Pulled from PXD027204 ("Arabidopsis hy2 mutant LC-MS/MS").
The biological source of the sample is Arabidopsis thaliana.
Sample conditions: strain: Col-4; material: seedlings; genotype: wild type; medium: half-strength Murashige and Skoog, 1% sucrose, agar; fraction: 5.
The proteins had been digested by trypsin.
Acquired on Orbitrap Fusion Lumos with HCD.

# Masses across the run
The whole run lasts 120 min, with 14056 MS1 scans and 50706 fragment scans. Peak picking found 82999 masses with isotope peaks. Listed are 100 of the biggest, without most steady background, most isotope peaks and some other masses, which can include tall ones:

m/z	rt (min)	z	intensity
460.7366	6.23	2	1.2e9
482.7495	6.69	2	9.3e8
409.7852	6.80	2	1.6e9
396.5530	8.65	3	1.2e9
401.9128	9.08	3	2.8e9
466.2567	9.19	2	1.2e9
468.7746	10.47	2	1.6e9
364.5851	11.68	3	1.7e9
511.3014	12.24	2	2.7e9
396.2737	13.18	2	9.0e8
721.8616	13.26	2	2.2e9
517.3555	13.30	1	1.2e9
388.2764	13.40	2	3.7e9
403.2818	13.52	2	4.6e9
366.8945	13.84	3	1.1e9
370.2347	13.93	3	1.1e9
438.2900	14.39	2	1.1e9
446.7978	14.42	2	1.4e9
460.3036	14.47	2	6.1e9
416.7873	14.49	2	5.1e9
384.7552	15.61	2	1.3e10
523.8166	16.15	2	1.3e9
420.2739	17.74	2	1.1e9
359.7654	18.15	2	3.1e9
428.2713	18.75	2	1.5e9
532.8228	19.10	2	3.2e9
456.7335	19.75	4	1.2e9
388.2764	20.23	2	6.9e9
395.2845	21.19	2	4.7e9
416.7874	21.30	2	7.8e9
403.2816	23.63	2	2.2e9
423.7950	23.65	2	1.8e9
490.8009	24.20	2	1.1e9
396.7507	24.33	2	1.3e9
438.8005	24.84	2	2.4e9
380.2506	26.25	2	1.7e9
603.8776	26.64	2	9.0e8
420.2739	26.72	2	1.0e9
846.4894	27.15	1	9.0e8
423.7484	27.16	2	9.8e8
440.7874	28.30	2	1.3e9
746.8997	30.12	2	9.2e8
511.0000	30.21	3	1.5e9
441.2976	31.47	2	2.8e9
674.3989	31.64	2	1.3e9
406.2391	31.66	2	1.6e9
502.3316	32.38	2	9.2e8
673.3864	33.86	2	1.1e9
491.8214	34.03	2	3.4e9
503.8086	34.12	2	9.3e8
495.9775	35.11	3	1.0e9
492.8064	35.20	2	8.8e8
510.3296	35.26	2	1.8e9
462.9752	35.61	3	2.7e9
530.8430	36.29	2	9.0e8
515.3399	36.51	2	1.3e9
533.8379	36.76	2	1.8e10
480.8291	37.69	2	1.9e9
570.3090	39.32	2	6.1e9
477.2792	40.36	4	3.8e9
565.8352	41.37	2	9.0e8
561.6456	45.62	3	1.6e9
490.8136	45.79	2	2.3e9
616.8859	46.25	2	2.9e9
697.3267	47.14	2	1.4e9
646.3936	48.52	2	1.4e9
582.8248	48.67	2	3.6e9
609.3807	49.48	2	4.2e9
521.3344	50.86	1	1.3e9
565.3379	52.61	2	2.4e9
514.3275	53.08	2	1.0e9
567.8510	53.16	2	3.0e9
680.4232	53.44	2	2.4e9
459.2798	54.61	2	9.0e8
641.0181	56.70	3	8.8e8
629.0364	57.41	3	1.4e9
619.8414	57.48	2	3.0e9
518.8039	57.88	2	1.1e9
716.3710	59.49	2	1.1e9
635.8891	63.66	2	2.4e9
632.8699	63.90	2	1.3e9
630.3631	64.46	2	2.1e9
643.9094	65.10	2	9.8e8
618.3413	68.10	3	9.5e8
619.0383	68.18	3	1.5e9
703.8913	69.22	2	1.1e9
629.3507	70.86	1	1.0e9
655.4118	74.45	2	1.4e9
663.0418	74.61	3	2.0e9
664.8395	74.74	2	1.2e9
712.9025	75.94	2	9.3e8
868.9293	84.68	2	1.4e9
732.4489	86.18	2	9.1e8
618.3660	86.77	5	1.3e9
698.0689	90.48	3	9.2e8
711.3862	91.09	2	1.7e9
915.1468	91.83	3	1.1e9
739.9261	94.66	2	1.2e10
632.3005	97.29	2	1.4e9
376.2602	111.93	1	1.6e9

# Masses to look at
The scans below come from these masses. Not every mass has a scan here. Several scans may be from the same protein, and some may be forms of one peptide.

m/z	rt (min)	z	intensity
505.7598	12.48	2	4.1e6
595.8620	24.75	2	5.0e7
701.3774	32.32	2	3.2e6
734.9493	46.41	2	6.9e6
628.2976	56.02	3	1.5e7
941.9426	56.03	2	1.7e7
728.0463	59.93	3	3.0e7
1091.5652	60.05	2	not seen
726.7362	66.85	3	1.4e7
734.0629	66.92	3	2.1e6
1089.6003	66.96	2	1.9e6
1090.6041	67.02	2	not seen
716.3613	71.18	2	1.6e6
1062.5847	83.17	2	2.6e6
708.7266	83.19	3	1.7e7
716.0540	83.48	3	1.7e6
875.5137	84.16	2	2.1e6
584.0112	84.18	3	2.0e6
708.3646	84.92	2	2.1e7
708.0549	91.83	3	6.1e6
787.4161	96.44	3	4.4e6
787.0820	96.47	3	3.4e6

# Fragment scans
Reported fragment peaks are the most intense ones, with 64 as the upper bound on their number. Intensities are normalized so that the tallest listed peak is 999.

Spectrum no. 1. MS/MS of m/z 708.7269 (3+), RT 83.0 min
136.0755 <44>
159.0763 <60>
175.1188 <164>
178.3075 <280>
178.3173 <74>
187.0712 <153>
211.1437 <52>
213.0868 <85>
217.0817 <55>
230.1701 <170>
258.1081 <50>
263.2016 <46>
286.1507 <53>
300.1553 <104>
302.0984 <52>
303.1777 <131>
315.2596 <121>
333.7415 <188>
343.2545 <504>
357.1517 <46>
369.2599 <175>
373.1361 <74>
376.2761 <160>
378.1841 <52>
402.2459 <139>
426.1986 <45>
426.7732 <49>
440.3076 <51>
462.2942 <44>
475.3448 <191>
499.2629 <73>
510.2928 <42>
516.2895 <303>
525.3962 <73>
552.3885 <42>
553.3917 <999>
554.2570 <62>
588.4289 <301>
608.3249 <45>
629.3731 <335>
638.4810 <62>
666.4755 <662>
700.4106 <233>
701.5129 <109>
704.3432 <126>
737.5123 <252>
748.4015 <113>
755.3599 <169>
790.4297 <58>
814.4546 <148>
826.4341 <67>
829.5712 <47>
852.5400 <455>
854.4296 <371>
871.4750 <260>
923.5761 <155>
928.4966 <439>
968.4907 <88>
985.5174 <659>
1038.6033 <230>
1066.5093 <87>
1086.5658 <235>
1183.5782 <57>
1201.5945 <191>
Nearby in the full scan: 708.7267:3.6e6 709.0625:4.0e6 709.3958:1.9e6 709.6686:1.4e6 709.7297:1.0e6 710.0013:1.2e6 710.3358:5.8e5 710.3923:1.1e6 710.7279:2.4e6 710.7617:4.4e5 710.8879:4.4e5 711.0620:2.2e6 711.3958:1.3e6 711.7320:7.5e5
What each peak is:
175.1188 → y1 +R
303.1777 → y2 +Q
402.2459 → y3 +V
516.2895 → y4 +N
629.3731 → y5 +L
700.4106 → y6 +A
814.4546 → y7 +N
871.4750 → y8 +G
928.4966 → y9 +G
985.5174 → y10 +G
1086.5658 → y11 +T
1201.5945 → y12 +D
343.2545 → b1 +[+229.1629]-I
440.3076 → b2 +P
553.3917 → b3 +I
666.4755 → b4 +I
737.5123 → b5 +A
852.5400 → b6 +D
923.5761 → b7 +A
1038.6033 → b8 +D
286.1507 → y2-17
499.2629 → y4-17
968.4907 → y10-17
1183.5782 → y12-18
315.2596 → a1
525.3962 → a3
638.4810 → a4
159.0763 → int TG
187.0712 → int AD
211.1437 → int PI
217.0817 → int DT
258.1081 → int ADA
300.1553 → int IAD
302.0984 → int DAD
373.1361 → int ADAD
510.2928 → int PIIAD
230.1701 → cleaved tag
Top candidate: [+229.1629]-IPIIADADTGGGNALNVQR [99%]
Protein: At1g21440 (At1g21440, Q501F7)

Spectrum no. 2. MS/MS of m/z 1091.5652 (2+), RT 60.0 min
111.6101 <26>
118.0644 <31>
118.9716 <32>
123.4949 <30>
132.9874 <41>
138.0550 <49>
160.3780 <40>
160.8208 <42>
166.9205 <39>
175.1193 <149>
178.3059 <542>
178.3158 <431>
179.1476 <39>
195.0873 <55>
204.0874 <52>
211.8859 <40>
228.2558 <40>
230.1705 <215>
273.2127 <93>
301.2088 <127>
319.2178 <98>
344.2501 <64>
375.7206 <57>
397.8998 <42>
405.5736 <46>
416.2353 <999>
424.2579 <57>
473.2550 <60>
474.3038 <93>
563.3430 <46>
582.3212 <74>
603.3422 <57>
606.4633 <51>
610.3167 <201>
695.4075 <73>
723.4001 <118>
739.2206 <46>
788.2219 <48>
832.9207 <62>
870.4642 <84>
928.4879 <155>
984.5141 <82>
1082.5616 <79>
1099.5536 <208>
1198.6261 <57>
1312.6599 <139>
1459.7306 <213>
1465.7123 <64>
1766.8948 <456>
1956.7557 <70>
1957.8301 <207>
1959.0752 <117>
What each peak is:
175.1193 → y1 +R
474.3038 → y4 +VTV
603.3422 → y5 +E
928.4879 → y8 +PNN
1099.5536 → y10 +GN
1198.6261 → y11 +V
1312.6599 → y12 +N
1459.7306 → y13 +F
1766.8948 → y16 +GHI
301.2088 → b1 +[+229.1629]-A
416.2353 → b2 +N[+0.9840]
473.2550 → b3 +G
610.3167 → b4 +H
723.4001 → b5 +I
870.4642 → b6 +F
984.5141 → b7 +N
273.2127 → a1
582.3212 → a4
695.4075 → a5
1082.5616 → prec-18(2+)
195.0873 → int GH
230.1705 → cleaved tag
Top candidate: [+229.1629]-AN[+0.9840]GHIFNVGNPNNEVTVR [99%]
Protein: UDP-D-apiose/UDP-D-xylose synthase 2 (AXS2, Q9SGE0) (or a close relative)

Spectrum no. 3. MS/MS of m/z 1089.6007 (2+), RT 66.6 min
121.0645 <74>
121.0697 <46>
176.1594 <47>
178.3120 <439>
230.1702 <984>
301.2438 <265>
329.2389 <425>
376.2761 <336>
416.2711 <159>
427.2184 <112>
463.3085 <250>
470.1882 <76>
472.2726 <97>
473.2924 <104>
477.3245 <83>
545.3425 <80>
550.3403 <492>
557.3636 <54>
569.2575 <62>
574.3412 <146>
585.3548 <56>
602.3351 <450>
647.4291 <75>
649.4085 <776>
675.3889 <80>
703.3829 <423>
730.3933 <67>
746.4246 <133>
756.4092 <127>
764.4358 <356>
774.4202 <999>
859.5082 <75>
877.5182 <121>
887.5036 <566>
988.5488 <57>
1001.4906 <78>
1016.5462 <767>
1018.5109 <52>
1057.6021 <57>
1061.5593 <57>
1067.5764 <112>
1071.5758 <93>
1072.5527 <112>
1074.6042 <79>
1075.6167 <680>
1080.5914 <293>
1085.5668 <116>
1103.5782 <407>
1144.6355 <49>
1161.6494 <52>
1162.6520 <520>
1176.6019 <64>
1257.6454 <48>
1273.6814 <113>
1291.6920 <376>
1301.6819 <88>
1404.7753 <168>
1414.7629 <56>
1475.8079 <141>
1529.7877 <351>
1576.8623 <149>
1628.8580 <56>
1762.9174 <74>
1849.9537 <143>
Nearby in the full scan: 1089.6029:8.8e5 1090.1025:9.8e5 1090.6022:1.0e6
What each peak is:
376.2761 → y1 +K[+229.1629]
463.3085 → y2 +S
550.3403 → y3 +S
649.4085 → y4 +V
764.4358 → y5 +D
877.5182 → y6 +I
1075.6167 → y8 +PT
1162.6520 → y9 +S
1291.6920 → y10 +E
1404.7753 → y11 +I
1475.8079 → y12 +A
1576.8623 → y13 +T
1762.9174 → y15 +GE
1849.9537 → y16 +S
329.2389 → b1 +[+229.1629]-V
416.2711 → b2 +S
473.2924 → b3 +G
602.3351 → b4 +E
703.3829 → b5 +T
774.4202 → b6 +A
887.5036 → b7 +I
1016.5462 → b8 +E
1103.5782 → b9 +S
1301.6819 → b11 +PT
1414.7629 → b12 +I
1529.7877 → b13 +D
1628.8580 → b14 +V
746.4246 → y5-18
859.5082 → y6-18
1057.6021 → y8-18
1144.6355 → y9-18
1273.6814 → y10-18
756.4092 → b6-18
1085.5668 → b9-18
301.2438 → a1
574.3412 → a4
675.3889 → a5
988.5488 → a8
1080.5914 → prec-18(2+)
427.2184 → int IESP
230.1702 → cleaved tag
Top candidate: [+229.1629]-VSGETAIESPTIDVSSK[+229.1629] [99%]
Protein: UDP-D-apiose/UDP-D-xylose synthase 2 (AXS2, Q9SGE0)

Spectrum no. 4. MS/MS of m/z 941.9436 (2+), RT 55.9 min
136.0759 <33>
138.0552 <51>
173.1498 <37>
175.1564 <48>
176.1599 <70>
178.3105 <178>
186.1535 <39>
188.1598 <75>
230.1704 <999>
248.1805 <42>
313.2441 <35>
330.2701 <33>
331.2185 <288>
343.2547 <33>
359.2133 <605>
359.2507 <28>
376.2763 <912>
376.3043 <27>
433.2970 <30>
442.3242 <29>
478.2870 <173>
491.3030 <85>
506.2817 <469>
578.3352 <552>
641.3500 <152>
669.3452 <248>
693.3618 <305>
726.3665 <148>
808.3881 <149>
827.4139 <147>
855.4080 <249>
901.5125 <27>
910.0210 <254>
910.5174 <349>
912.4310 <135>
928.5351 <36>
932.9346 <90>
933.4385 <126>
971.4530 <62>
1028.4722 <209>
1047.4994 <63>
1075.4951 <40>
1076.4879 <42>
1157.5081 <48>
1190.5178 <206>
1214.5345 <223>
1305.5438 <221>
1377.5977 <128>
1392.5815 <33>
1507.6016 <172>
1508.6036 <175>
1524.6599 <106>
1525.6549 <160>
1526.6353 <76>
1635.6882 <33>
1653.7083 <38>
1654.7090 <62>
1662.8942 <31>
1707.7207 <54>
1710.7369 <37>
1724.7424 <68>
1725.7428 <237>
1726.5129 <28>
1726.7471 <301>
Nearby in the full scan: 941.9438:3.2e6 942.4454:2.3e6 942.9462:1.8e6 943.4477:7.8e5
What each peak is:
376.2763 → y1 +K[+229.1629]
491.3030 → y2 +D
578.3352 → y3 +S
693.3618 → y4 +D
808.3881 → y5 +D
971.4530 → y6 +Y
1028.4722 → y7 +G
1157.5081 → y8 +E
1214.5345 → y9 +G
1377.5977 → y10 +Y
1524.6599 → y11 +F
359.2133 → b1 +[+229.1629]-E
506.2817 → b2 +F
669.3452 → b3 +Y
726.3665 → b4 +G
855.4080 → b5 +E
912.4310 → b6 +G
1075.4951 → b7 +Y
1190.5178 → b8 +D
1305.5438 → b9 +D
1392.5815 → b10 +S
1507.6016 → b11 +D
359.2507 → y1-17
331.2185 → a1
478.2870 → a2
641.3500 → a3
827.4139 → a5
1047.4994 → a7
932.9346 → prec-18(2+)
136.0759 → Imm-Y
230.1704 → cleaved tag
933.4385 → prec-18(2+)+i
1508.6036 → b11+i
1525.6549 → y11+i
Top candidate: [+229.1629]-EFYGEGYDDSDK[+229.1629] [99%]
Protein: UDP-D-apiose/UDP-D-xylose synthase 2 (AXS2, Q9SGE0) (or a close relative)

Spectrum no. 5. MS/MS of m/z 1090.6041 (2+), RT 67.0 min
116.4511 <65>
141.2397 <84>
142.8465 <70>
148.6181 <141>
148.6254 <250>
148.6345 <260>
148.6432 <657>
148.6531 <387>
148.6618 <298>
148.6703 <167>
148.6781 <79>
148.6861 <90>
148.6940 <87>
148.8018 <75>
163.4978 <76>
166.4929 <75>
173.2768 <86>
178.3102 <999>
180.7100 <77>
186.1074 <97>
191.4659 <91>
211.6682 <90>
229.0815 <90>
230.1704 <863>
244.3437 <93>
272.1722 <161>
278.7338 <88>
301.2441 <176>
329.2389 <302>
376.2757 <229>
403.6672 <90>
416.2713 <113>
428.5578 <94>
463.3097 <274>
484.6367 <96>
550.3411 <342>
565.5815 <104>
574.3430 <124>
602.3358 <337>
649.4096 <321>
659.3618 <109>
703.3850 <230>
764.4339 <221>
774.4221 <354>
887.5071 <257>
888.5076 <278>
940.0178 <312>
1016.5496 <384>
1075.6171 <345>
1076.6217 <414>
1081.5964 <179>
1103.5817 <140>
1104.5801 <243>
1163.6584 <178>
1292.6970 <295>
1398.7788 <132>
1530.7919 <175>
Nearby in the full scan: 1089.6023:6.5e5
What each peak is:
376.2757 → y1 +K[+229.1629]
463.3097 → y2 +S
550.3411 → y3 +S
649.4096 → y4 +V
764.4339 → y5 +D
1075.6171 → y8 +PTI
329.2389 → b1 +[+229.1629]-V
416.2713 → b2 +S
602.3358 → b4 +GE
703.3850 → b5 +T
774.4221 → b6 +A
887.5071 → b7 +I
1016.5496 → b8 +E
1103.5817 → b9 +S
301.2441 → a1
574.3430 → a4
230.1704 → cleaved tag
888.5076 → b7+i
1076.6217 → y8+i
1104.5801 → b9+i
Top candidate: [+229.1629]-VSGETAIESPTIDVSSK[+229.1629] as its M+2 isotope [99%]
Protein: UDP-D-apiose/UDP-D-xylose synthase 2 (AXS2, Q9SGE0)

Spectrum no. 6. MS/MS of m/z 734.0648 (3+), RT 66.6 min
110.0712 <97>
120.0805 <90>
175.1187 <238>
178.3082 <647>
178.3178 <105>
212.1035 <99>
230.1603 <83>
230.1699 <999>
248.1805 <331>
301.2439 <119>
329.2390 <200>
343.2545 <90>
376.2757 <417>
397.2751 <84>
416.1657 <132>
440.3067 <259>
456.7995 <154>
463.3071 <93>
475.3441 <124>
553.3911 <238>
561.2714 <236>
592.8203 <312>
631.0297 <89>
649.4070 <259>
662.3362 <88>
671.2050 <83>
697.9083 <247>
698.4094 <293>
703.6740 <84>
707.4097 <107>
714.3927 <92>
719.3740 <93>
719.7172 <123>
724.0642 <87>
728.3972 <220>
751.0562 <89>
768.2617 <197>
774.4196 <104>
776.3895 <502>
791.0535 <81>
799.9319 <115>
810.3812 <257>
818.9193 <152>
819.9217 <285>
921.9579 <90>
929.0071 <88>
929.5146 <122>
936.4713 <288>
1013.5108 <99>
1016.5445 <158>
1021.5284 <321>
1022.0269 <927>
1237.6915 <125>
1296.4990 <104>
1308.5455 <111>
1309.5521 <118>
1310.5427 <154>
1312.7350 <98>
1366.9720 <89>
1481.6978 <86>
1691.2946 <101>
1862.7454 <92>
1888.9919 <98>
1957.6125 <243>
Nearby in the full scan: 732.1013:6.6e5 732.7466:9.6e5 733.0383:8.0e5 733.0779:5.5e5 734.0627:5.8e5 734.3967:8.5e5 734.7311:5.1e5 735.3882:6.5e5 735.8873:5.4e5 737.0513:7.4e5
What each peak is:
376.2757 → y1 +K[+229.1629]
463.3071 → y2 +S
649.4070 → y4 +VS
592.8203 → y9(2+)
799.9319 → y13(2+)
936.4713 → y16(2+) +SGE
329.2390 → b1 +[+229.1629]-V
774.4196 → b6
1016.5445 → b8 +IE
301.2439 → a1
230.1699 → cleaved tag
Top candidate: [+229.1629]-VSGETAIESPTIDVSSK[+229.1629] plus a sodium ion in place of a proton (+21.982 Da), site not determined [40%]
Protein: UDP-D-apiose/UDP-D-xylose synthase 2 (AXS2, Q9SGE0), if the peptide is right

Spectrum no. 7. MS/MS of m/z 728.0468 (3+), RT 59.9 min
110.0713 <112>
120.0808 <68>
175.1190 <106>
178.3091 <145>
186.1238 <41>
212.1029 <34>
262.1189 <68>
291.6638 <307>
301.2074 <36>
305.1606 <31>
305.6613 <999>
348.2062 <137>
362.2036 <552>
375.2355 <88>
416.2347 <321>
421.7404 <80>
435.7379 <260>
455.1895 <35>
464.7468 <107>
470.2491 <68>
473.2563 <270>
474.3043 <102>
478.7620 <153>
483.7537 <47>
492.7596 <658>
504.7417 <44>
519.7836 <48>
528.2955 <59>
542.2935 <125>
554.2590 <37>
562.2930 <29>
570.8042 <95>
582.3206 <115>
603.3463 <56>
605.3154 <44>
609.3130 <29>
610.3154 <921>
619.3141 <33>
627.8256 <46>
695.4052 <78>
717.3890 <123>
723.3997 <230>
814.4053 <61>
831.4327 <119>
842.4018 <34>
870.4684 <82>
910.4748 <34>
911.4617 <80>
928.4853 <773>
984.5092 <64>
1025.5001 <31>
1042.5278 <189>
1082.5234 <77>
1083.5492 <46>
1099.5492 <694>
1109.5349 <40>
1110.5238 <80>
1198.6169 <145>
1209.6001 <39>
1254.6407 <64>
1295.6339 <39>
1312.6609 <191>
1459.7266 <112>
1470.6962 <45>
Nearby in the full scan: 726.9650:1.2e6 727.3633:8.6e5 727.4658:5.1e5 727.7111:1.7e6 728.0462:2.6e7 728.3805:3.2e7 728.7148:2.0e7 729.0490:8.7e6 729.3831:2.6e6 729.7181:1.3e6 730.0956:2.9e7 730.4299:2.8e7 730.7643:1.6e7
The same neutral mass as scan 2, in a different charge state and at about the same time. Recurring here: that scan's y1, y4, y5, y8, y10, y11, y12 and y13.
What each peak is:
175.1190 → y1 +R
375.2355 → y3 +TV
474.3043 → y4 +V
603.3463 → y5 +E
717.3890 → y6 +N
831.4327 → y7 +N
928.4853 → y8 +P
464.7468 → y8(2+)
1042.5278 → y9 +N
1099.5492 → y10 +G
1198.6169 → y11 +V
1312.6609 → y12 +N
1459.7266 → y13 +F
301.2074 → b1 +[+229.1629]-A
416.2347 → b2 +N[+0.9840]
473.2563 → b3 +G
610.3154 → b4 +H
305.6613 → b4(2+)
723.3997 → b5 +I
362.2036 → b5(2+)
870.4684 → b6 +F
435.7379 → b6(2+)
984.5092 → b7 +N
492.7596 → b7(2+)
542.2935 → b8(2+) +V
570.8042 → b9(2+) +G
1254.6407 → b10 +N
627.8256 → b10(2+)
814.4053 → y7-17
910.4748 → y8-18
911.4617 → y8-17
1025.5001 → y9-17
1082.5234 → y10-17
1295.6339 → y12-17
483.7537 → b7-18(2+)
562.2930 → b9-17(2+)
619.3141 → b10-17(2+)
582.3206 → a4
695.4052 → a5
212.1029 → int NP
262.1189 → int FN
455.1895 → int PNNE
554.2590 → int PNNEV
110.0713 → Imm-H
120.0808 → Imm-F
Top candidate: [+229.1629]-AN[+0.9840]GHIFNVGNPNNEVTVR [99%]
Protein: UDP-D-apiose/UDP-D-xylose synthase 2 (AXS2, Q9SGE0) (or a close relative)

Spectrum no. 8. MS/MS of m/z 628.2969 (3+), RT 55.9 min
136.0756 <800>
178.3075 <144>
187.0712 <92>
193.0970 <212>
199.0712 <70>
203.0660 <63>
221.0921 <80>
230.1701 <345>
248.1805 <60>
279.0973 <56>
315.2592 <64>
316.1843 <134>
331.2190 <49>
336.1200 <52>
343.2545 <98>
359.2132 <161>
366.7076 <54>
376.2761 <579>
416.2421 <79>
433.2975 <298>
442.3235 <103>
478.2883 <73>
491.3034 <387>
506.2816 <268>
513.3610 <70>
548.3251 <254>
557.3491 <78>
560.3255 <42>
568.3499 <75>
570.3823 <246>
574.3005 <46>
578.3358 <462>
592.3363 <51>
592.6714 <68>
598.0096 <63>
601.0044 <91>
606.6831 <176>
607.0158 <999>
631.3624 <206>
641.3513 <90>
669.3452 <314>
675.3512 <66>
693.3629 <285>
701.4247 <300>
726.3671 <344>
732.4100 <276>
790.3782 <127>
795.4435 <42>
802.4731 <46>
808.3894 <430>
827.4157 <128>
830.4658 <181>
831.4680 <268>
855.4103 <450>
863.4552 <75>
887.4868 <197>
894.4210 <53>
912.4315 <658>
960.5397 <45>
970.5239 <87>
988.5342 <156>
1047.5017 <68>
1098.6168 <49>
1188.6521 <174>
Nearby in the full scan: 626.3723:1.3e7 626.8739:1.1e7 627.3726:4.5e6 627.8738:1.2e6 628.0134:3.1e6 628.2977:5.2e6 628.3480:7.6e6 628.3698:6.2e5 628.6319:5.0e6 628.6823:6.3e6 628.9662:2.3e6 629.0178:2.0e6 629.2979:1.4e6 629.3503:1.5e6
Same neutral mass as scan 4, in a different charge state and at about the same time. The peaks in common include scan 4's b4, b5, b6, y1, y2, y3, y4 and y5.
What each peak is:
376.2761 → y1 +K[+229.1629]
491.3034 → y2 +D
578.3358 → y3 +S
693.3629 → y4 +D
808.3894 → y5 +D
359.2132 → b1 +[+229.1629]-E
506.2816 → b2 +F
669.3452 → b3 +Y
726.3671 → b4 +G
855.4103 → b5 +E
912.4315 → b6 +G
560.3255 → y3-18
675.3512 → y4-18
790.3782 → y5-18
894.4210 → b6-18
331.2190 → a1
478.2883 → a2
641.3513 → a3
827.4157 → a5
187.0712 → int GE
193.0970 → int YG-28
203.0660 → int DS
221.0921 → int YG
279.0973 → int YD
336.1200 → int GYD
136.0756 → Imm-Y
230.1701 → cleaved tag
Top candidate: [+229.1629]-EFYGEGYDDSDK[+229.1629] [99%]
Protein: UDP-D-apiose/UDP-D-xylose synthase 2 (AXS2, Q9SGE0) (or a close relative)

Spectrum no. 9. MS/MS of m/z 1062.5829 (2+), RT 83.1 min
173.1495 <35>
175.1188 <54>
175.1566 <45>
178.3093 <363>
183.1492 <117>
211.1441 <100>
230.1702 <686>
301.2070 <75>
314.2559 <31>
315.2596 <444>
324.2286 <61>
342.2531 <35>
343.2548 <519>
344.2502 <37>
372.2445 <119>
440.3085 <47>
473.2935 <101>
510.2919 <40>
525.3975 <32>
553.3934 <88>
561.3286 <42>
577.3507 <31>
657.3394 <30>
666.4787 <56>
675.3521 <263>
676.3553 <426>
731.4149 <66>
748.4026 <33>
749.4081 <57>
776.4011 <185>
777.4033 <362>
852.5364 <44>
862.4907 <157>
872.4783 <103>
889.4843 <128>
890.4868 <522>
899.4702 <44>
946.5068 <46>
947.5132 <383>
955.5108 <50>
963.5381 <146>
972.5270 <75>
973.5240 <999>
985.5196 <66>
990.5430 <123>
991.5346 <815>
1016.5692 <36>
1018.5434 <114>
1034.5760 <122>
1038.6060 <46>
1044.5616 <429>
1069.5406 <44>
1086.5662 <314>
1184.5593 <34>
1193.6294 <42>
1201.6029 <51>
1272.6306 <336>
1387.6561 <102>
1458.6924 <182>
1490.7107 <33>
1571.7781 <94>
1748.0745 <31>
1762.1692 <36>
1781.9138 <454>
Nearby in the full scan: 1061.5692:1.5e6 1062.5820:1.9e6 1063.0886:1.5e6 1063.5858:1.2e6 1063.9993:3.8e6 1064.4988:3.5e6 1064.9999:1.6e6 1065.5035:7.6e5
Same neutral mass as scan 1, at another charge and at about the same time. Recurring here: that scan's b3, b4, b6, b8, y1, y10, y11 and y12.
What each peak is:
175.1188 → y1 +R
985.5196 → y10
1086.5662 → y11 +T
1201.6029 → y12 +D
1272.6306 → y13 +A
1387.6561 → y14 +D
1458.6924 → y15 +A
1571.7781 → y16 +I
1781.9138 → y18 +PI
343.2548 → b1 +[+229.1629]-I
440.3085 → b2 +P
553.3934 → b3 +I
666.4787 → b4 +I
852.5364 → b6 +AD
1038.6060 → b8 +AD
1069.5406 → y11-17
1184.5593 → y12-17
315.2596 → a1
525.3975 → a3
324.2286 → int PII
510.2919 → int PIIAD
230.1702 → cleaved tag
Top candidate: [+229.1629]-IPIIADADTGGGNALNVQR [99%]
Protein: At1g21440 (At1g21440, Q501F7)

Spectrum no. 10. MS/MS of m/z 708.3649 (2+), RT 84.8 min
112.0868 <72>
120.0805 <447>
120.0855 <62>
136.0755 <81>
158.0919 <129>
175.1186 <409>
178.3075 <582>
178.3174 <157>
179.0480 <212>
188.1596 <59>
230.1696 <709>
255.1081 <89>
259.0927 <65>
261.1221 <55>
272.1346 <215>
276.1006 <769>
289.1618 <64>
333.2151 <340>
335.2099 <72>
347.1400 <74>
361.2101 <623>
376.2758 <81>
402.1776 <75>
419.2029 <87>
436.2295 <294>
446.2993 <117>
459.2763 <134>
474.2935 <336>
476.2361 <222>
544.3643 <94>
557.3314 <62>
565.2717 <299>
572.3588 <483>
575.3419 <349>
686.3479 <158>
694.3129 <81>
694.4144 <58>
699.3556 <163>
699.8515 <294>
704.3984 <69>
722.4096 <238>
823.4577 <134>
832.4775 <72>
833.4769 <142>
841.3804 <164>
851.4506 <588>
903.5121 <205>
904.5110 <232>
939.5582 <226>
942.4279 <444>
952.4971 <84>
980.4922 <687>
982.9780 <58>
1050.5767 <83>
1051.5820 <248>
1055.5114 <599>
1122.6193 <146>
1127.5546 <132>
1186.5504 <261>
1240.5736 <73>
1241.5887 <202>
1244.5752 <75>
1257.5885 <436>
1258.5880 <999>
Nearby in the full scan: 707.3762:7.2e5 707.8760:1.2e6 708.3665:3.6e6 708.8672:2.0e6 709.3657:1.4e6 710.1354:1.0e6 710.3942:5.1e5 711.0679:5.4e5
What each peak is:
175.1186 → y1 +R
289.1618 → y2 +N
436.2295 → y3 +F
565.2717 → y4 +E
694.3129 → y5 +E
841.3804 → y6 +F
942.4279 → y7 +T
1055.5114 → y8 +I
361.2101 → b1 +[+229.1629]-M
474.2935 → b2 +I
575.3419 → b3 +T
722.4096 → b4 +F
851.4506 → b5 +E
980.4922 → b6 +E
1127.5546 → b7 +F
158.0919 → y1-17
272.1346 → y2-17
419.2029 → y3-17
557.3314 → b3-18
704.3984 → b4-18
333.2151 → a1
446.2993 → a2
694.4144 → a4
823.4577 → a5
952.4971 → a6
699.3556 → prec-18(2+)
699.8515 → prec-17(2+)
259.0927 → int EE
112.0868 → Imm-R-17
120.0805 → Imm-F
230.1696 → cleaved tag
Top candidate: [+229.1629]-MITFEEFNR [99%]
Protein: At1g21440 (At1g21440, Q501F7)

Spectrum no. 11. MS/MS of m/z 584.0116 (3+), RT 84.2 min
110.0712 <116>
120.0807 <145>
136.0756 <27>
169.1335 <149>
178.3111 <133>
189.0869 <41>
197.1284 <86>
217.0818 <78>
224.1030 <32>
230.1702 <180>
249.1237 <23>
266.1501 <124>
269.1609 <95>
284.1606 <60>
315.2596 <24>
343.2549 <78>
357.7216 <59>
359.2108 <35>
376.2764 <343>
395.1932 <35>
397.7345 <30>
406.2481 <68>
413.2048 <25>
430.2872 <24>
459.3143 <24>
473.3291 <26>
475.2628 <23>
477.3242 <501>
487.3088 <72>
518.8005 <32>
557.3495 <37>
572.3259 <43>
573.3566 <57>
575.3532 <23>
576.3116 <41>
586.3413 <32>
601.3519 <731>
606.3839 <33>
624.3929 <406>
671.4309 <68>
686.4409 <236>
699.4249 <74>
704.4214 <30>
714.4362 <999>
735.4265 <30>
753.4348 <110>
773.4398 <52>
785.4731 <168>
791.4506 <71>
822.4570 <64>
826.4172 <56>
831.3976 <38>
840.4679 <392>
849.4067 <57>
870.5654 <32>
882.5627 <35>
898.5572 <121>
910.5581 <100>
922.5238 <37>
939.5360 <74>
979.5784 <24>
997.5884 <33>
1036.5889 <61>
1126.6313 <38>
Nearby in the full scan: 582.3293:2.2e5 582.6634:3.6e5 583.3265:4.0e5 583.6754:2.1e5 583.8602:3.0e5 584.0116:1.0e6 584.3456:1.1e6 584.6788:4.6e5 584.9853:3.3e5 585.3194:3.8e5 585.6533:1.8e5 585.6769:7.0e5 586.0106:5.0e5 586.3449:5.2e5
What each peak is:
376.2764 → y1 +K[+229.1629]
477.3242 → y2 +T
624.3929 → y3 +F
753.4348 → y4 +E
840.4679 → y5 +S
939.5360 → y6 +V
1036.5889 → y7 +P
518.8005 → y7(2+)
343.2549 → b1 +[+229.1629]-L
430.2872 → b2 +S
487.3088 → b3 +G
601.3519 → b4 +N
714.4362 → b5 +L
910.5581 → b7 +PV
997.5884 → b8 +S
1126.6313 → b9 +E
606.3839 → y3-18
735.4265 → y4-18
822.4570 → y5-18
979.5784 → b8-18
315.2596 → a1
459.3143 → a3
573.3566 → a4
686.4409 → a5
882.5627 → a7
169.1335 → int PV-28
189.0869 → int SE-28
197.1284 → int PV
217.0818 → int SE
249.1237 → int FT
266.1501 → int PVS-18
284.1606 → int PVS
413.2048 → int PVSE
120.0807 → Imm-F
230.1702 → cleaved tag
Top candidate: [+229.1629]-LSGNLPVSEFTK[+229.1629] [99%]
Protein: BSD domain-containing protein (AXX17_At5g65800, A0A178UDD6)

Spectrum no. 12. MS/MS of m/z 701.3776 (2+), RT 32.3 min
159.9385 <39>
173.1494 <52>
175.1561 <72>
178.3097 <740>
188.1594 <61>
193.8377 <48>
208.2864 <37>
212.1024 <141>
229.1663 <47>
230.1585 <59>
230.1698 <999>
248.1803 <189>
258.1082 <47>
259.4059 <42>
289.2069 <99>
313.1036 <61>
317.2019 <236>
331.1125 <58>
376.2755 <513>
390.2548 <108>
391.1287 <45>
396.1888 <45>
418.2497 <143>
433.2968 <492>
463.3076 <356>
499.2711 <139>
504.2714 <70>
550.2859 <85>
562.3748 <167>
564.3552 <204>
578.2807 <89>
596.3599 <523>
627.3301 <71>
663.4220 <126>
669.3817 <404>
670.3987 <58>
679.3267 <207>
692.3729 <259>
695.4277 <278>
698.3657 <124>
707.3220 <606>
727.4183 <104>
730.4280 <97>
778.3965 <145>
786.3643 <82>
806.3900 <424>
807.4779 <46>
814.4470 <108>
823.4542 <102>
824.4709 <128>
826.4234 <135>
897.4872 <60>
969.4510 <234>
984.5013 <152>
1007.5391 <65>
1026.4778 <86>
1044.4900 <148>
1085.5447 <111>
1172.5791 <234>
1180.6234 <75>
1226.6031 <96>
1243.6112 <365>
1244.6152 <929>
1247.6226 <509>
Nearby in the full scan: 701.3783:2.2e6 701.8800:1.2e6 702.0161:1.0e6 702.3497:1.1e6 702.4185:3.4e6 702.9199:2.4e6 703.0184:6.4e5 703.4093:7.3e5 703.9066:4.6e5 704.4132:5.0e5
What each peak is:
376.2755 → y1 +K[+229.1629]
433.2968 → y2 +G
596.3599 → y3 +Y
695.4277 → y4 +V
824.4709 → y5 +E
984.5013 → y6 +C[+57.0215]
1085.5447 → y7 +T
317.2019 → b1 +[+229.1629]-S
418.2497 → b2 +T
578.2807 → b3 +C[+57.0215]
707.3220 → b4 +E
806.3900 → b5 +V
969.4510 → b6 +Y
1026.4778 → b7 +G
289.2069 → a1
390.2548 → a2
550.2859 → a3
679.3267 → a4
778.3965 → a5
692.3729 → prec-18(2+)
391.1287 → int TC[+57.0215]E
230.1698 → cleaved tag
Top candidate: [+229.1629]-STC[+57.0215]EVYGK[+229.1629] [99%]
Protein: UDP-D-apiose/UDP-D-xylose synthase 2 (AXS2, Q9SGE0) (or a close relative)

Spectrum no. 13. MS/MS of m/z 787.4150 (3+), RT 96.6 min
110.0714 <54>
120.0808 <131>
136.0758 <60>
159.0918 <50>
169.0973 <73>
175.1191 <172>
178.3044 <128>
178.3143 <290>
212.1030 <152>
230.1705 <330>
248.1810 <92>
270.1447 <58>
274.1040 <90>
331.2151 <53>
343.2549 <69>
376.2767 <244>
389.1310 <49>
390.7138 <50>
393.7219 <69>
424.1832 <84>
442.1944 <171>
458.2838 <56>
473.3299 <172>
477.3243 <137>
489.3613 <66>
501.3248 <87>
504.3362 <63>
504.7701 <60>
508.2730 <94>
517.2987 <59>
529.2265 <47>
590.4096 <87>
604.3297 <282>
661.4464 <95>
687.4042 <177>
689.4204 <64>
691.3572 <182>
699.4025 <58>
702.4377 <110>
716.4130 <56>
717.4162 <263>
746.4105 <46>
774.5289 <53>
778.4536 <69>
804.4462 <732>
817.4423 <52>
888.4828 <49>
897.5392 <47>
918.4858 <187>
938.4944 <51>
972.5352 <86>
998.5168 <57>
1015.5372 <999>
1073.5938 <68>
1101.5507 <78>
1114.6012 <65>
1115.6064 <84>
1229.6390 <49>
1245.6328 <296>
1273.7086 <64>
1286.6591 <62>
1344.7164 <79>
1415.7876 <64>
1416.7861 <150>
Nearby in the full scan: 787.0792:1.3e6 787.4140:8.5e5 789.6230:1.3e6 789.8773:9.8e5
What each peak is:
175.1191 → y1 +R
691.3572 → y6
918.4858 → y8 +NL
1015.5372 → y9 +P
508.2730 → y9(2+)
1114.6012 → y10 +V
1229.6390 → y11 +D
1286.6591 → y12 +G
331.2151 → b1 +[+229.1629]-T
517.2987 → b2 +W
604.3297 → b3 +S
717.4162 → b4 +I
804.4462 → b5 +S
972.5352 → b7 +PA
1073.5938 → b8 +T
1245.6328 → b10 +GD
1344.7164 → b11 +V
393.7219 → y7-18(2+)
998.5168 → y9-17
699.4025 → b4-18
689.4204 → a4
169.0973 → int PA
212.1030 → int PN
270.1447 → int PAT
274.1040 → int TGD
442.1944 → int PATGD
159.0918 → Imm-W
230.1705 → cleaved tag
1115.6064 → y10+i
Top candidate: [+229.1629]-TWSISPATGDVPNLSC[+57.0215]LGVR as its M+1 isotope [99%]
Protein: Thiohydroximate-O-sulfate sulfur/sulfate-lyase (nitrile-forming) NSP2 (NSP2, O49326)

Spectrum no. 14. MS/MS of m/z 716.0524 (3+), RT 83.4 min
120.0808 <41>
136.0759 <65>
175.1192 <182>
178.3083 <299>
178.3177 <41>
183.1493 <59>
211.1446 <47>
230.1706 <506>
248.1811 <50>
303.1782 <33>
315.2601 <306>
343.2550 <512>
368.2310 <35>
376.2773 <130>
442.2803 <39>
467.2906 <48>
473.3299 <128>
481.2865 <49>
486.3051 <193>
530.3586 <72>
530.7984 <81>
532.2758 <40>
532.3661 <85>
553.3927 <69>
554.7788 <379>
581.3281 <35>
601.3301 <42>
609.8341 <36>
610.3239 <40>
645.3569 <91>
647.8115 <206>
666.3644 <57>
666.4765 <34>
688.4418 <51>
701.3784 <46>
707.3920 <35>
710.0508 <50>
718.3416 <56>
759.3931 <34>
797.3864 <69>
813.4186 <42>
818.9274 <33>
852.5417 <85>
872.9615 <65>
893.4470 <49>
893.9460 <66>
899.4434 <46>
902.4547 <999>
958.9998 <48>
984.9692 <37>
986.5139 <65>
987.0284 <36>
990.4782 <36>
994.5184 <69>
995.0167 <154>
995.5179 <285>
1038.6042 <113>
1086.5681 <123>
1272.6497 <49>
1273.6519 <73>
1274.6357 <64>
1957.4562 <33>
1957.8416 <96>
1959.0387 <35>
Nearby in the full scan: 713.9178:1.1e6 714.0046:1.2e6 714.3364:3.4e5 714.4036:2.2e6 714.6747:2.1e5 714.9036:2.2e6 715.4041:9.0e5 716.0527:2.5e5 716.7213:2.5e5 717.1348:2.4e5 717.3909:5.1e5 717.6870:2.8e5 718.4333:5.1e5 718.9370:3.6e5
What each peak is:
175.1192 → y1 +R
303.1782 → y2 +Q
1086.5681 → y11
647.8115 → y13(2+) +AD[+21.9819]
797.3864 → y16(2+) +IAD
902.4547 → y18(2+) +PI
343.2550 → b1 +[+229.1629]-I
553.3927 → b3 +PI
666.4765 → b4 +I
852.5417 → b6 +AD
893.4470 → y18-18(2+)
893.9460 → y18-17(2+)
315.2601 → a1
710.0508 → prec-18(3+)
581.3281 → int PIIADA
230.1706 → cleaved tag
Top candidate: [+229.1629]-IPIIADADTGGGNALNVQR with a sodium ion in place of a proton (+21.982 Da); the site is not settled [40%]
Protein: At1g21440 (At1g21440, Q501F7), if the peptide is right

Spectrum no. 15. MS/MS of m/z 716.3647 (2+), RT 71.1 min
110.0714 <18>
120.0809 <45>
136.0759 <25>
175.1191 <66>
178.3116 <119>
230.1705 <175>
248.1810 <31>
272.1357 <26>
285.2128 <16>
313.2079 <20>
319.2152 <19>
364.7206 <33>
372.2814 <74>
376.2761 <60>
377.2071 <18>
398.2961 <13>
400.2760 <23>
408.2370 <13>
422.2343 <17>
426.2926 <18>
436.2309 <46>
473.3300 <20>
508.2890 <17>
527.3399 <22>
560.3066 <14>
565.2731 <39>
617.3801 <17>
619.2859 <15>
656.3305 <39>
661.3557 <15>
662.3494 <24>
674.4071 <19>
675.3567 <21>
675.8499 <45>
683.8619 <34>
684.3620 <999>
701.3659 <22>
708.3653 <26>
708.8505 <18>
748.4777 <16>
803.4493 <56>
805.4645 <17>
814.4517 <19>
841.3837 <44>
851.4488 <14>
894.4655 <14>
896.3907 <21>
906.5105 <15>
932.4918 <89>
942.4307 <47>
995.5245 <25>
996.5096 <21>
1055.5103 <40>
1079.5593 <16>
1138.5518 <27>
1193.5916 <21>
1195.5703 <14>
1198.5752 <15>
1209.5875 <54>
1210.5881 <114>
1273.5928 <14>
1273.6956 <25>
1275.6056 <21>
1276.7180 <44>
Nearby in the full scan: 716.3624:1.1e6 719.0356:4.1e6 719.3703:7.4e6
Against scan 10, this peptide measures about 16.00 Da heavier. Recurring here: scan 10's y1, y3, y4, y6, y7 and y8. Moved by the same mass: scan 10's b1 to 377.2071.
What each peak is:
175.1191 → y1 +R
436.2309 → y3 +FN
565.2731 → y4 +E
841.3837 → y6 +FE
942.4307 → y7 +T
1055.5103 → y8 +I
377.2071 → b1 +[+229.1629]-M[+15.9949]
272.1357 → y2-17
426.2926 → b2-64
527.3399 → b3-64
674.4071 → b4-64
803.4493 → b5-64
932.4918 → b6-64
1079.5593 → b7-64
684.3620 → prec-64(2+)
120.0809 → Imm-F
230.1705 → cleaved tag
Top candidate: [+229.1629]-M[+15.9949]ITFEEFNR [90%]
Protein: At1g21440 (At1g21440, Q501F7)

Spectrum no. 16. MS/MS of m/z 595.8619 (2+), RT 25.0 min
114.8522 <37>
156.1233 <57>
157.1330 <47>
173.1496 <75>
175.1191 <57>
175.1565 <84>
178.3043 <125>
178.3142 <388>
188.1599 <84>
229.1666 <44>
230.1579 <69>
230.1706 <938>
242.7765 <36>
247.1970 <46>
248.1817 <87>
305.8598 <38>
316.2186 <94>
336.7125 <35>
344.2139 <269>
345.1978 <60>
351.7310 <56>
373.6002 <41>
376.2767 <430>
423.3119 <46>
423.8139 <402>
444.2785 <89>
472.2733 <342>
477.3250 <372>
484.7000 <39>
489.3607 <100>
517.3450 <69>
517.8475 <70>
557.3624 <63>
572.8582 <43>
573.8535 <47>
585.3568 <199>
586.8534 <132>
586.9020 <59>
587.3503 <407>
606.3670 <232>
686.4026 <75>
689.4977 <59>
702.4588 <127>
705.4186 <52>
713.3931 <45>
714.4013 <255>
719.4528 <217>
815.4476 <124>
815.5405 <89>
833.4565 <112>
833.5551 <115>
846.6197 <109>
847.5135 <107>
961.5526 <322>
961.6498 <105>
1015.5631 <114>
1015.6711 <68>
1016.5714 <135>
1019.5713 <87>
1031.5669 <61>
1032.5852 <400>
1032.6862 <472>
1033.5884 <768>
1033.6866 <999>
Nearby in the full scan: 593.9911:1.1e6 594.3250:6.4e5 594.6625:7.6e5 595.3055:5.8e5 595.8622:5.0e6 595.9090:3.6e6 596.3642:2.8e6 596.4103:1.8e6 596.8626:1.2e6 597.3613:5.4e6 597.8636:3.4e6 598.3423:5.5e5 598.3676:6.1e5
What each peak is: none made
Top candidate: no confident match

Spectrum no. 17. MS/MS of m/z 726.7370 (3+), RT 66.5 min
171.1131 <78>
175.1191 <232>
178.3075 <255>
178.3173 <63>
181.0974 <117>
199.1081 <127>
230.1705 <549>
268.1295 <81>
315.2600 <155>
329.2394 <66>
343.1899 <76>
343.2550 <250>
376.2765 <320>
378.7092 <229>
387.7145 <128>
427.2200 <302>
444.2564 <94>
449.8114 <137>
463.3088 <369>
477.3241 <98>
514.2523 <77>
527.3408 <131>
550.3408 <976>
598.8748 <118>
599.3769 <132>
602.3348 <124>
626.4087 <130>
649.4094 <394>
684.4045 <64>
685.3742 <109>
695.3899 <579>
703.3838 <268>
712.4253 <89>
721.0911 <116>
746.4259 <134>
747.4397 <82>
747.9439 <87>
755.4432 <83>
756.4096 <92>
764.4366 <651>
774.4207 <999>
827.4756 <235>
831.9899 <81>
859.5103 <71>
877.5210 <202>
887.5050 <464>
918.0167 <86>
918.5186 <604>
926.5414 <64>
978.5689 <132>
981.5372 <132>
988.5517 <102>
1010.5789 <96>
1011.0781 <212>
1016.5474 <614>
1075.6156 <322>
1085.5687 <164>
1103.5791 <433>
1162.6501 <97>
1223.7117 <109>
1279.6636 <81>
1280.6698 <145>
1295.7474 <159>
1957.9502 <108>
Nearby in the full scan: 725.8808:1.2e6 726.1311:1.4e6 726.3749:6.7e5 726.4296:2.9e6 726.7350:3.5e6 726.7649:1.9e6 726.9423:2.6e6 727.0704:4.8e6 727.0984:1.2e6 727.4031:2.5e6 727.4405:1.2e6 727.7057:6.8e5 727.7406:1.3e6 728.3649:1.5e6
Same neutral mass as scan 3, in a different charge state and at about the same time. The peaks in common include that scan's y1, y2, y3, y4, y5, y6, y8 and y9.
What each peak is:
376.2765 → y1 +K[+229.1629]
463.3088 → y2 +S
550.3408 → y3 +S
649.4094 → y4 +V
764.4366 → y5 +D
877.5210 → y6 +I
978.5689 → y7 +T
1075.6156 → y8 +P
1162.6501 → y9 +S
329.2394 → b1 +[+229.1629]-V
602.3348 → b4 +SGE
703.3838 → b5 +T
774.4207 → b6 +A
887.5050 → b7 +I
1016.5474 → b8 +E
1103.5791 → b9 +S
746.4259 → y5-18
859.5103 → y6-18
685.3742 → b5-18
756.4096 → b6-18
1085.5687 → b9-18
988.5517 → a8
171.1131 → int PT-28
181.0974 → int PT-18
199.1081 → int PT
427.2200 → int IESP
230.1705 → cleaved tag
Top candidate: [+229.1629]-VSGETAIESPTIDVSSK[+229.1629] [99%]
Protein: UDP-D-apiose/UDP-D-xylose synthase 2 (AXS2, Q9SGE0)

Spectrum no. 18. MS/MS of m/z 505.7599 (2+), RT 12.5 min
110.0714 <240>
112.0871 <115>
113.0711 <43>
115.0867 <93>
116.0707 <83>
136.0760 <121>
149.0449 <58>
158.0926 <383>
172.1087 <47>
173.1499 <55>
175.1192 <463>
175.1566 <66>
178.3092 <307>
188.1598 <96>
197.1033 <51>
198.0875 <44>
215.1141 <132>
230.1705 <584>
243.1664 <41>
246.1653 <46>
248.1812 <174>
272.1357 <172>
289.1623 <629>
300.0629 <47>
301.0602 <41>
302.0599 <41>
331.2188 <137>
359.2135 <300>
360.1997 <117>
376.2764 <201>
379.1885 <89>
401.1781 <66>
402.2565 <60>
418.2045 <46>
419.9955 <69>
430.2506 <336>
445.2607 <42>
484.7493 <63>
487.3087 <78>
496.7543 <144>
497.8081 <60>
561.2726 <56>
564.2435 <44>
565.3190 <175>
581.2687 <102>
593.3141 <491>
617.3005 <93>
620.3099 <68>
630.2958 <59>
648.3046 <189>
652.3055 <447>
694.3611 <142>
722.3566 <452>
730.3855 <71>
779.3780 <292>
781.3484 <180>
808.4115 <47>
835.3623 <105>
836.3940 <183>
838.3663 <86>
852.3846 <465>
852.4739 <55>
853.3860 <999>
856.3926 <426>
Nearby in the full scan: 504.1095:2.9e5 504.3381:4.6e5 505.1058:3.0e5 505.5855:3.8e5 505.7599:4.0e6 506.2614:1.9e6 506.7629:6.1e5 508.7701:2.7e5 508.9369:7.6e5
What each peak is:
175.1192 → y1 +R
289.1623 → y3 +GG
418.2045 → y4 +E
581.2687 → y5 +Y
652.3055 → y6 +A
359.2135 → b1 +[+229.1629]-E
430.2506 → b2 +A
593.3141 → b3 +Y
722.3566 → b4 +E
779.3780 → b5 +G
836.3940 → b6 +G
158.0926 → y1-17
215.1141 → y2-17
272.1357 → y3-17
401.1781 → y4-17
564.2435 → y5-17
331.2188 → a1
402.2565 → a2
565.3190 → a3
694.3611 → a4
496.7543 → prec-18(2+)
112.0871 → Imm-R-17
136.0760 → Imm-Y
230.1705 → cleaved tag
Top candidate: [+229.1629]-EAYEGGR [99%]
Protein: Uncharacterized protein T4M14.9 (T4M14.9, Q94HW0)

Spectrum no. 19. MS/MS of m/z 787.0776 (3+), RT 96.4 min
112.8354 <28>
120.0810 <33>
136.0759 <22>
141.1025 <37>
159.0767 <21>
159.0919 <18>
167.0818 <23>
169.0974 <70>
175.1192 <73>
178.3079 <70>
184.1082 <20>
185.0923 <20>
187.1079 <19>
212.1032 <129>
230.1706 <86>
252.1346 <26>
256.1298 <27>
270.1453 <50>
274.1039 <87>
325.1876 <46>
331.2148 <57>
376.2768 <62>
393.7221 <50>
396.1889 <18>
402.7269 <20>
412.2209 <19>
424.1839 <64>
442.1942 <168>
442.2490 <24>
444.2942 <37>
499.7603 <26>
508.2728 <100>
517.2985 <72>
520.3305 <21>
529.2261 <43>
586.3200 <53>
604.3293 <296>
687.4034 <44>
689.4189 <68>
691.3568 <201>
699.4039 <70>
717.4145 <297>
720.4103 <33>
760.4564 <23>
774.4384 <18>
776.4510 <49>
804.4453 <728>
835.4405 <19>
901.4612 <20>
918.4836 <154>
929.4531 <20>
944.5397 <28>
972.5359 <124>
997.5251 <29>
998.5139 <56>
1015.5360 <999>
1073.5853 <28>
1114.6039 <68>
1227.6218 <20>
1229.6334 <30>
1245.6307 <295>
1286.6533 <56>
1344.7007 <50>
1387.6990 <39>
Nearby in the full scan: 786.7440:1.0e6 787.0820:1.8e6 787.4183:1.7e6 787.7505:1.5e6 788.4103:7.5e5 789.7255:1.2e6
What each peak is:
175.1192 → y1 +R
444.2942 → y4 +LGV
691.3568 → y6 +SC[+57.0215]
402.7269 → y7(2+) +L
918.4836 → y8 +N
1015.5360 → y9 +P
508.2728 → y9(2+)
1114.6039 → y10 +V
1229.6334 → y11 +D
1286.6533 → y12 +G
1387.6990 → y13 +T
331.2148 → b1 +[+229.1629]-T
517.2985 → b2 +W
604.3293 → b3 +S
717.4145 → b4 +I
804.4453 → b5 +S
972.5359 → b7 +PA
1073.5853 → b8 +T
1245.6307 → b10 +GD
1344.7007 → b11 +V
393.7221 → y7-18(2+)
901.4612 → y8-17
997.5251 → y9-18
998.5139 → y9-17
499.7603 → y9-17(2+)
586.3200 → b3-18
699.4039 → b4-18
1227.6218 → b10-18
689.4189 → a4
776.4510 → a5
944.5397 → a7
141.1025 → int PA-28
159.0767 → int TG
167.0818 → int SP-18
169.0974 → int PA
184.1082 → int PN-28
185.0923 → int SP
212.1032 → int PN
252.1346 → int PAT-18
256.1298 → int SPA
270.1453 → int PAT
274.1039 → int TGD
325.1876 → int PNL
412.2209 → int PNLS
442.1942 → int PATGD
159.0919 → Imm-W
230.1706 → cleaved tag
Top candidate: [+229.1629]-TWSISPATGDVPNLSC[+57.0215]LGVR [90%]
Protein: Thiohydroximate-O-sulfate sulfur/sulfate-lyase (nitrile-forming) NSP2 (NSP2, O49326)

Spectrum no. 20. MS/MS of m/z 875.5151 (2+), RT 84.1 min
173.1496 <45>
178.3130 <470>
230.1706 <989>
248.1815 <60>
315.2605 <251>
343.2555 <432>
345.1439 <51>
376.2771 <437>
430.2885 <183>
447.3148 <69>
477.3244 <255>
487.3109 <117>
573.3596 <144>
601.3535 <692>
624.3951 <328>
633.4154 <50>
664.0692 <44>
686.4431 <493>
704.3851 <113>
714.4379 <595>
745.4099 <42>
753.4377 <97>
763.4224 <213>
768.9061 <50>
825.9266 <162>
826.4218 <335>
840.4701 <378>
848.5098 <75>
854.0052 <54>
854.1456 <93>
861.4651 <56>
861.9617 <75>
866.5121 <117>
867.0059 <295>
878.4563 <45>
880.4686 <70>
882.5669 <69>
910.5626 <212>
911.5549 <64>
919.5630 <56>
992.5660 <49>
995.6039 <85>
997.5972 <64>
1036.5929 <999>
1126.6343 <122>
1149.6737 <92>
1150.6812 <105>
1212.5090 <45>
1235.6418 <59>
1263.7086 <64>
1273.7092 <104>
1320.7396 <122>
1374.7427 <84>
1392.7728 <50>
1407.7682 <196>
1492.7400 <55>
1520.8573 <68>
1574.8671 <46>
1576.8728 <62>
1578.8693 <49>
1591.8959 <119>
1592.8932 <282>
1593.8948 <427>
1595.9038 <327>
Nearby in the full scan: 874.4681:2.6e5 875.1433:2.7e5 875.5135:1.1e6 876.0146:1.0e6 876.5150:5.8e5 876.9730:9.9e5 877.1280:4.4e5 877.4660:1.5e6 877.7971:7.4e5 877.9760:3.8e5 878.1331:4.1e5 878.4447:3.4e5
Same neutral mass as scan 11, in a different charge state and at about the same time. The peaks in common include that scan's b8, b9, y1, y2, y3, y4, y5 and y7.
What each peak is:
376.2771 → y1 +K[+229.1629]
477.3244 → y2 +T
624.3951 → y3 +F
753.4377 → y4 +E
840.4701 → y5 +S
1036.5929 → y7 +PV
1149.6737 → y8 +L
1263.7086 → y9 +N
1320.7396 → y10 +G
1407.7682 → y11 +S
704.3851 → y11(2+)
343.2555 → b1 +[+229.1629]-L
430.2885 → b2 +S
487.3109 → b3 +G
601.3535 → b4 +N
714.4379 → b5 +L
910.5626 → b7 +PV
997.5972 → b8 +S
1126.6343 → b9 +E
1273.7092 → b10 +F
1374.7427 → b11 +T
315.2605 → a1
573.3596 → a4
686.4431 → a5
882.5669 → a7
866.5121 → prec-18(2+)
867.0059 → prec-17(2+)
230.1706 → cleaved tag
1150.6812 → y8+i
Top candidate: [+229.1629]-LSGNLPVSEFTK[+229.1629] [99%]
Protein: BSD domain-containing protein (AXX17_At5g65800, A0A178UDD6)

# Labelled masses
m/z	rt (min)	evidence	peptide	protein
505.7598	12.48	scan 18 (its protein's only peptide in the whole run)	[+229.1629]-EAYEGGR	T4M14.9 (rests on one peptide)
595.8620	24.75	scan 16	unknown	-
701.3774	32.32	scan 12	[+229.1629]-STC[+57.0215]EVYGK[+229.1629]	AXS2 (or a close relative)
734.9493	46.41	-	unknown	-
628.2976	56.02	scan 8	[+229.1629]-EFYGEGYDDSDK[+229.1629]	AXS2 (or a close relative)
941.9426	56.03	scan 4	[+229.1629]-EFYGEGYDDSDK[+229.1629]	AXS2 (or a close relative)
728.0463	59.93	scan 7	[+229.1629]-AN[+0.9840]GHIFNVGNPNNEVTVR	AXS2 (or a close relative)
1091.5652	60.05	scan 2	[+229.1629]-AN[+0.9840]GHIFNVGNPNNEVTVR	AXS2 (or a close relative)
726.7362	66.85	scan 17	[+229.1629]-VSGETAIESPTIDVSSK[+229.1629]	AXS2
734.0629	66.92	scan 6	[+229.1629]-VSGETAIESPTIDVSSK[+229.1629] + a sodium ion in place of a proton (+21.982 Da) (site open) (only a guess)	AXS2, if the peptide is right
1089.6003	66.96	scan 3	[+229.1629]-VSGETAIESPTIDVSSK[+229.1629]	AXS2
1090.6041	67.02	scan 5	[+229.1629]-VSGETAIESPTIDVSSK[+229.1629] as its M+2 isotope	AXS2
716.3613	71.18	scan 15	[+229.1629]-M[+15.9949]ITFEEFNR	At1g21440 (Q501F7)
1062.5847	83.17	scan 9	[+229.1629]-IPIIADADTGGGNALNVQR	At1g21440 (Q501F7)
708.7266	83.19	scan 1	[+229.1629]-IPIIADADTGGGNALNVQR	At1g21440 (Q501F7)
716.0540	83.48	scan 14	[+229.1629]-IPIIADADTGGGNALNVQR with a sodium ion in place of a proton (+21.982 Da); the site is not settled (only a guess)	At1g21440 (Q501F7), if the peptide is right
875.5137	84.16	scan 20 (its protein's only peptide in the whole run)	[+229.1629]-LSGNLPVSEFTK[+229.1629]	BSD domain-containing protein (A0A178UDD6) (rests on one peptide)
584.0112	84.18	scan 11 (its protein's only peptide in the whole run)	[+229.1629]-LSGNLPVSEFTK[+229.1629]	BSD domain-containing protein (A0A178UDD6) (rests on one peptide)
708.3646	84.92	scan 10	[+229.1629]-MITFEEFNR	At1g21440 (Q501F7)
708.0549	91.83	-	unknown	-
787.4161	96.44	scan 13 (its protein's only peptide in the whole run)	[+229.1629]-TWSISPATGDVPNLSC[+57.0215]LGVR as its M+1 isotope	NSP2 (rests on one peptide)
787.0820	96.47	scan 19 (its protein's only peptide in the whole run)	[+229.1629]-TWSISPATGDVPNLSC[+57.0215]LGVR	NSP2 (rests on one peptide)

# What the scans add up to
- Scans 1, 9, 10 and 15: 2 peptides of At1g21440 (At1g21440, Q501F7). These scans cover residues 114-132 and 303-311 of its 336 residues. Scan 14 may belong here too.
- Scans 2, 3, 4, 5, 7, 8, 12 and 17: 4 peptides of UDP-D-apiose/UDP-D-xylose synthase 2 (AXS2, Q9SGE0). These scans cover residues 138-145, 282-299 and 312-340 of its 389 residues. 3 of the peptides could also come from a close relative. Scan 6 may belong here too.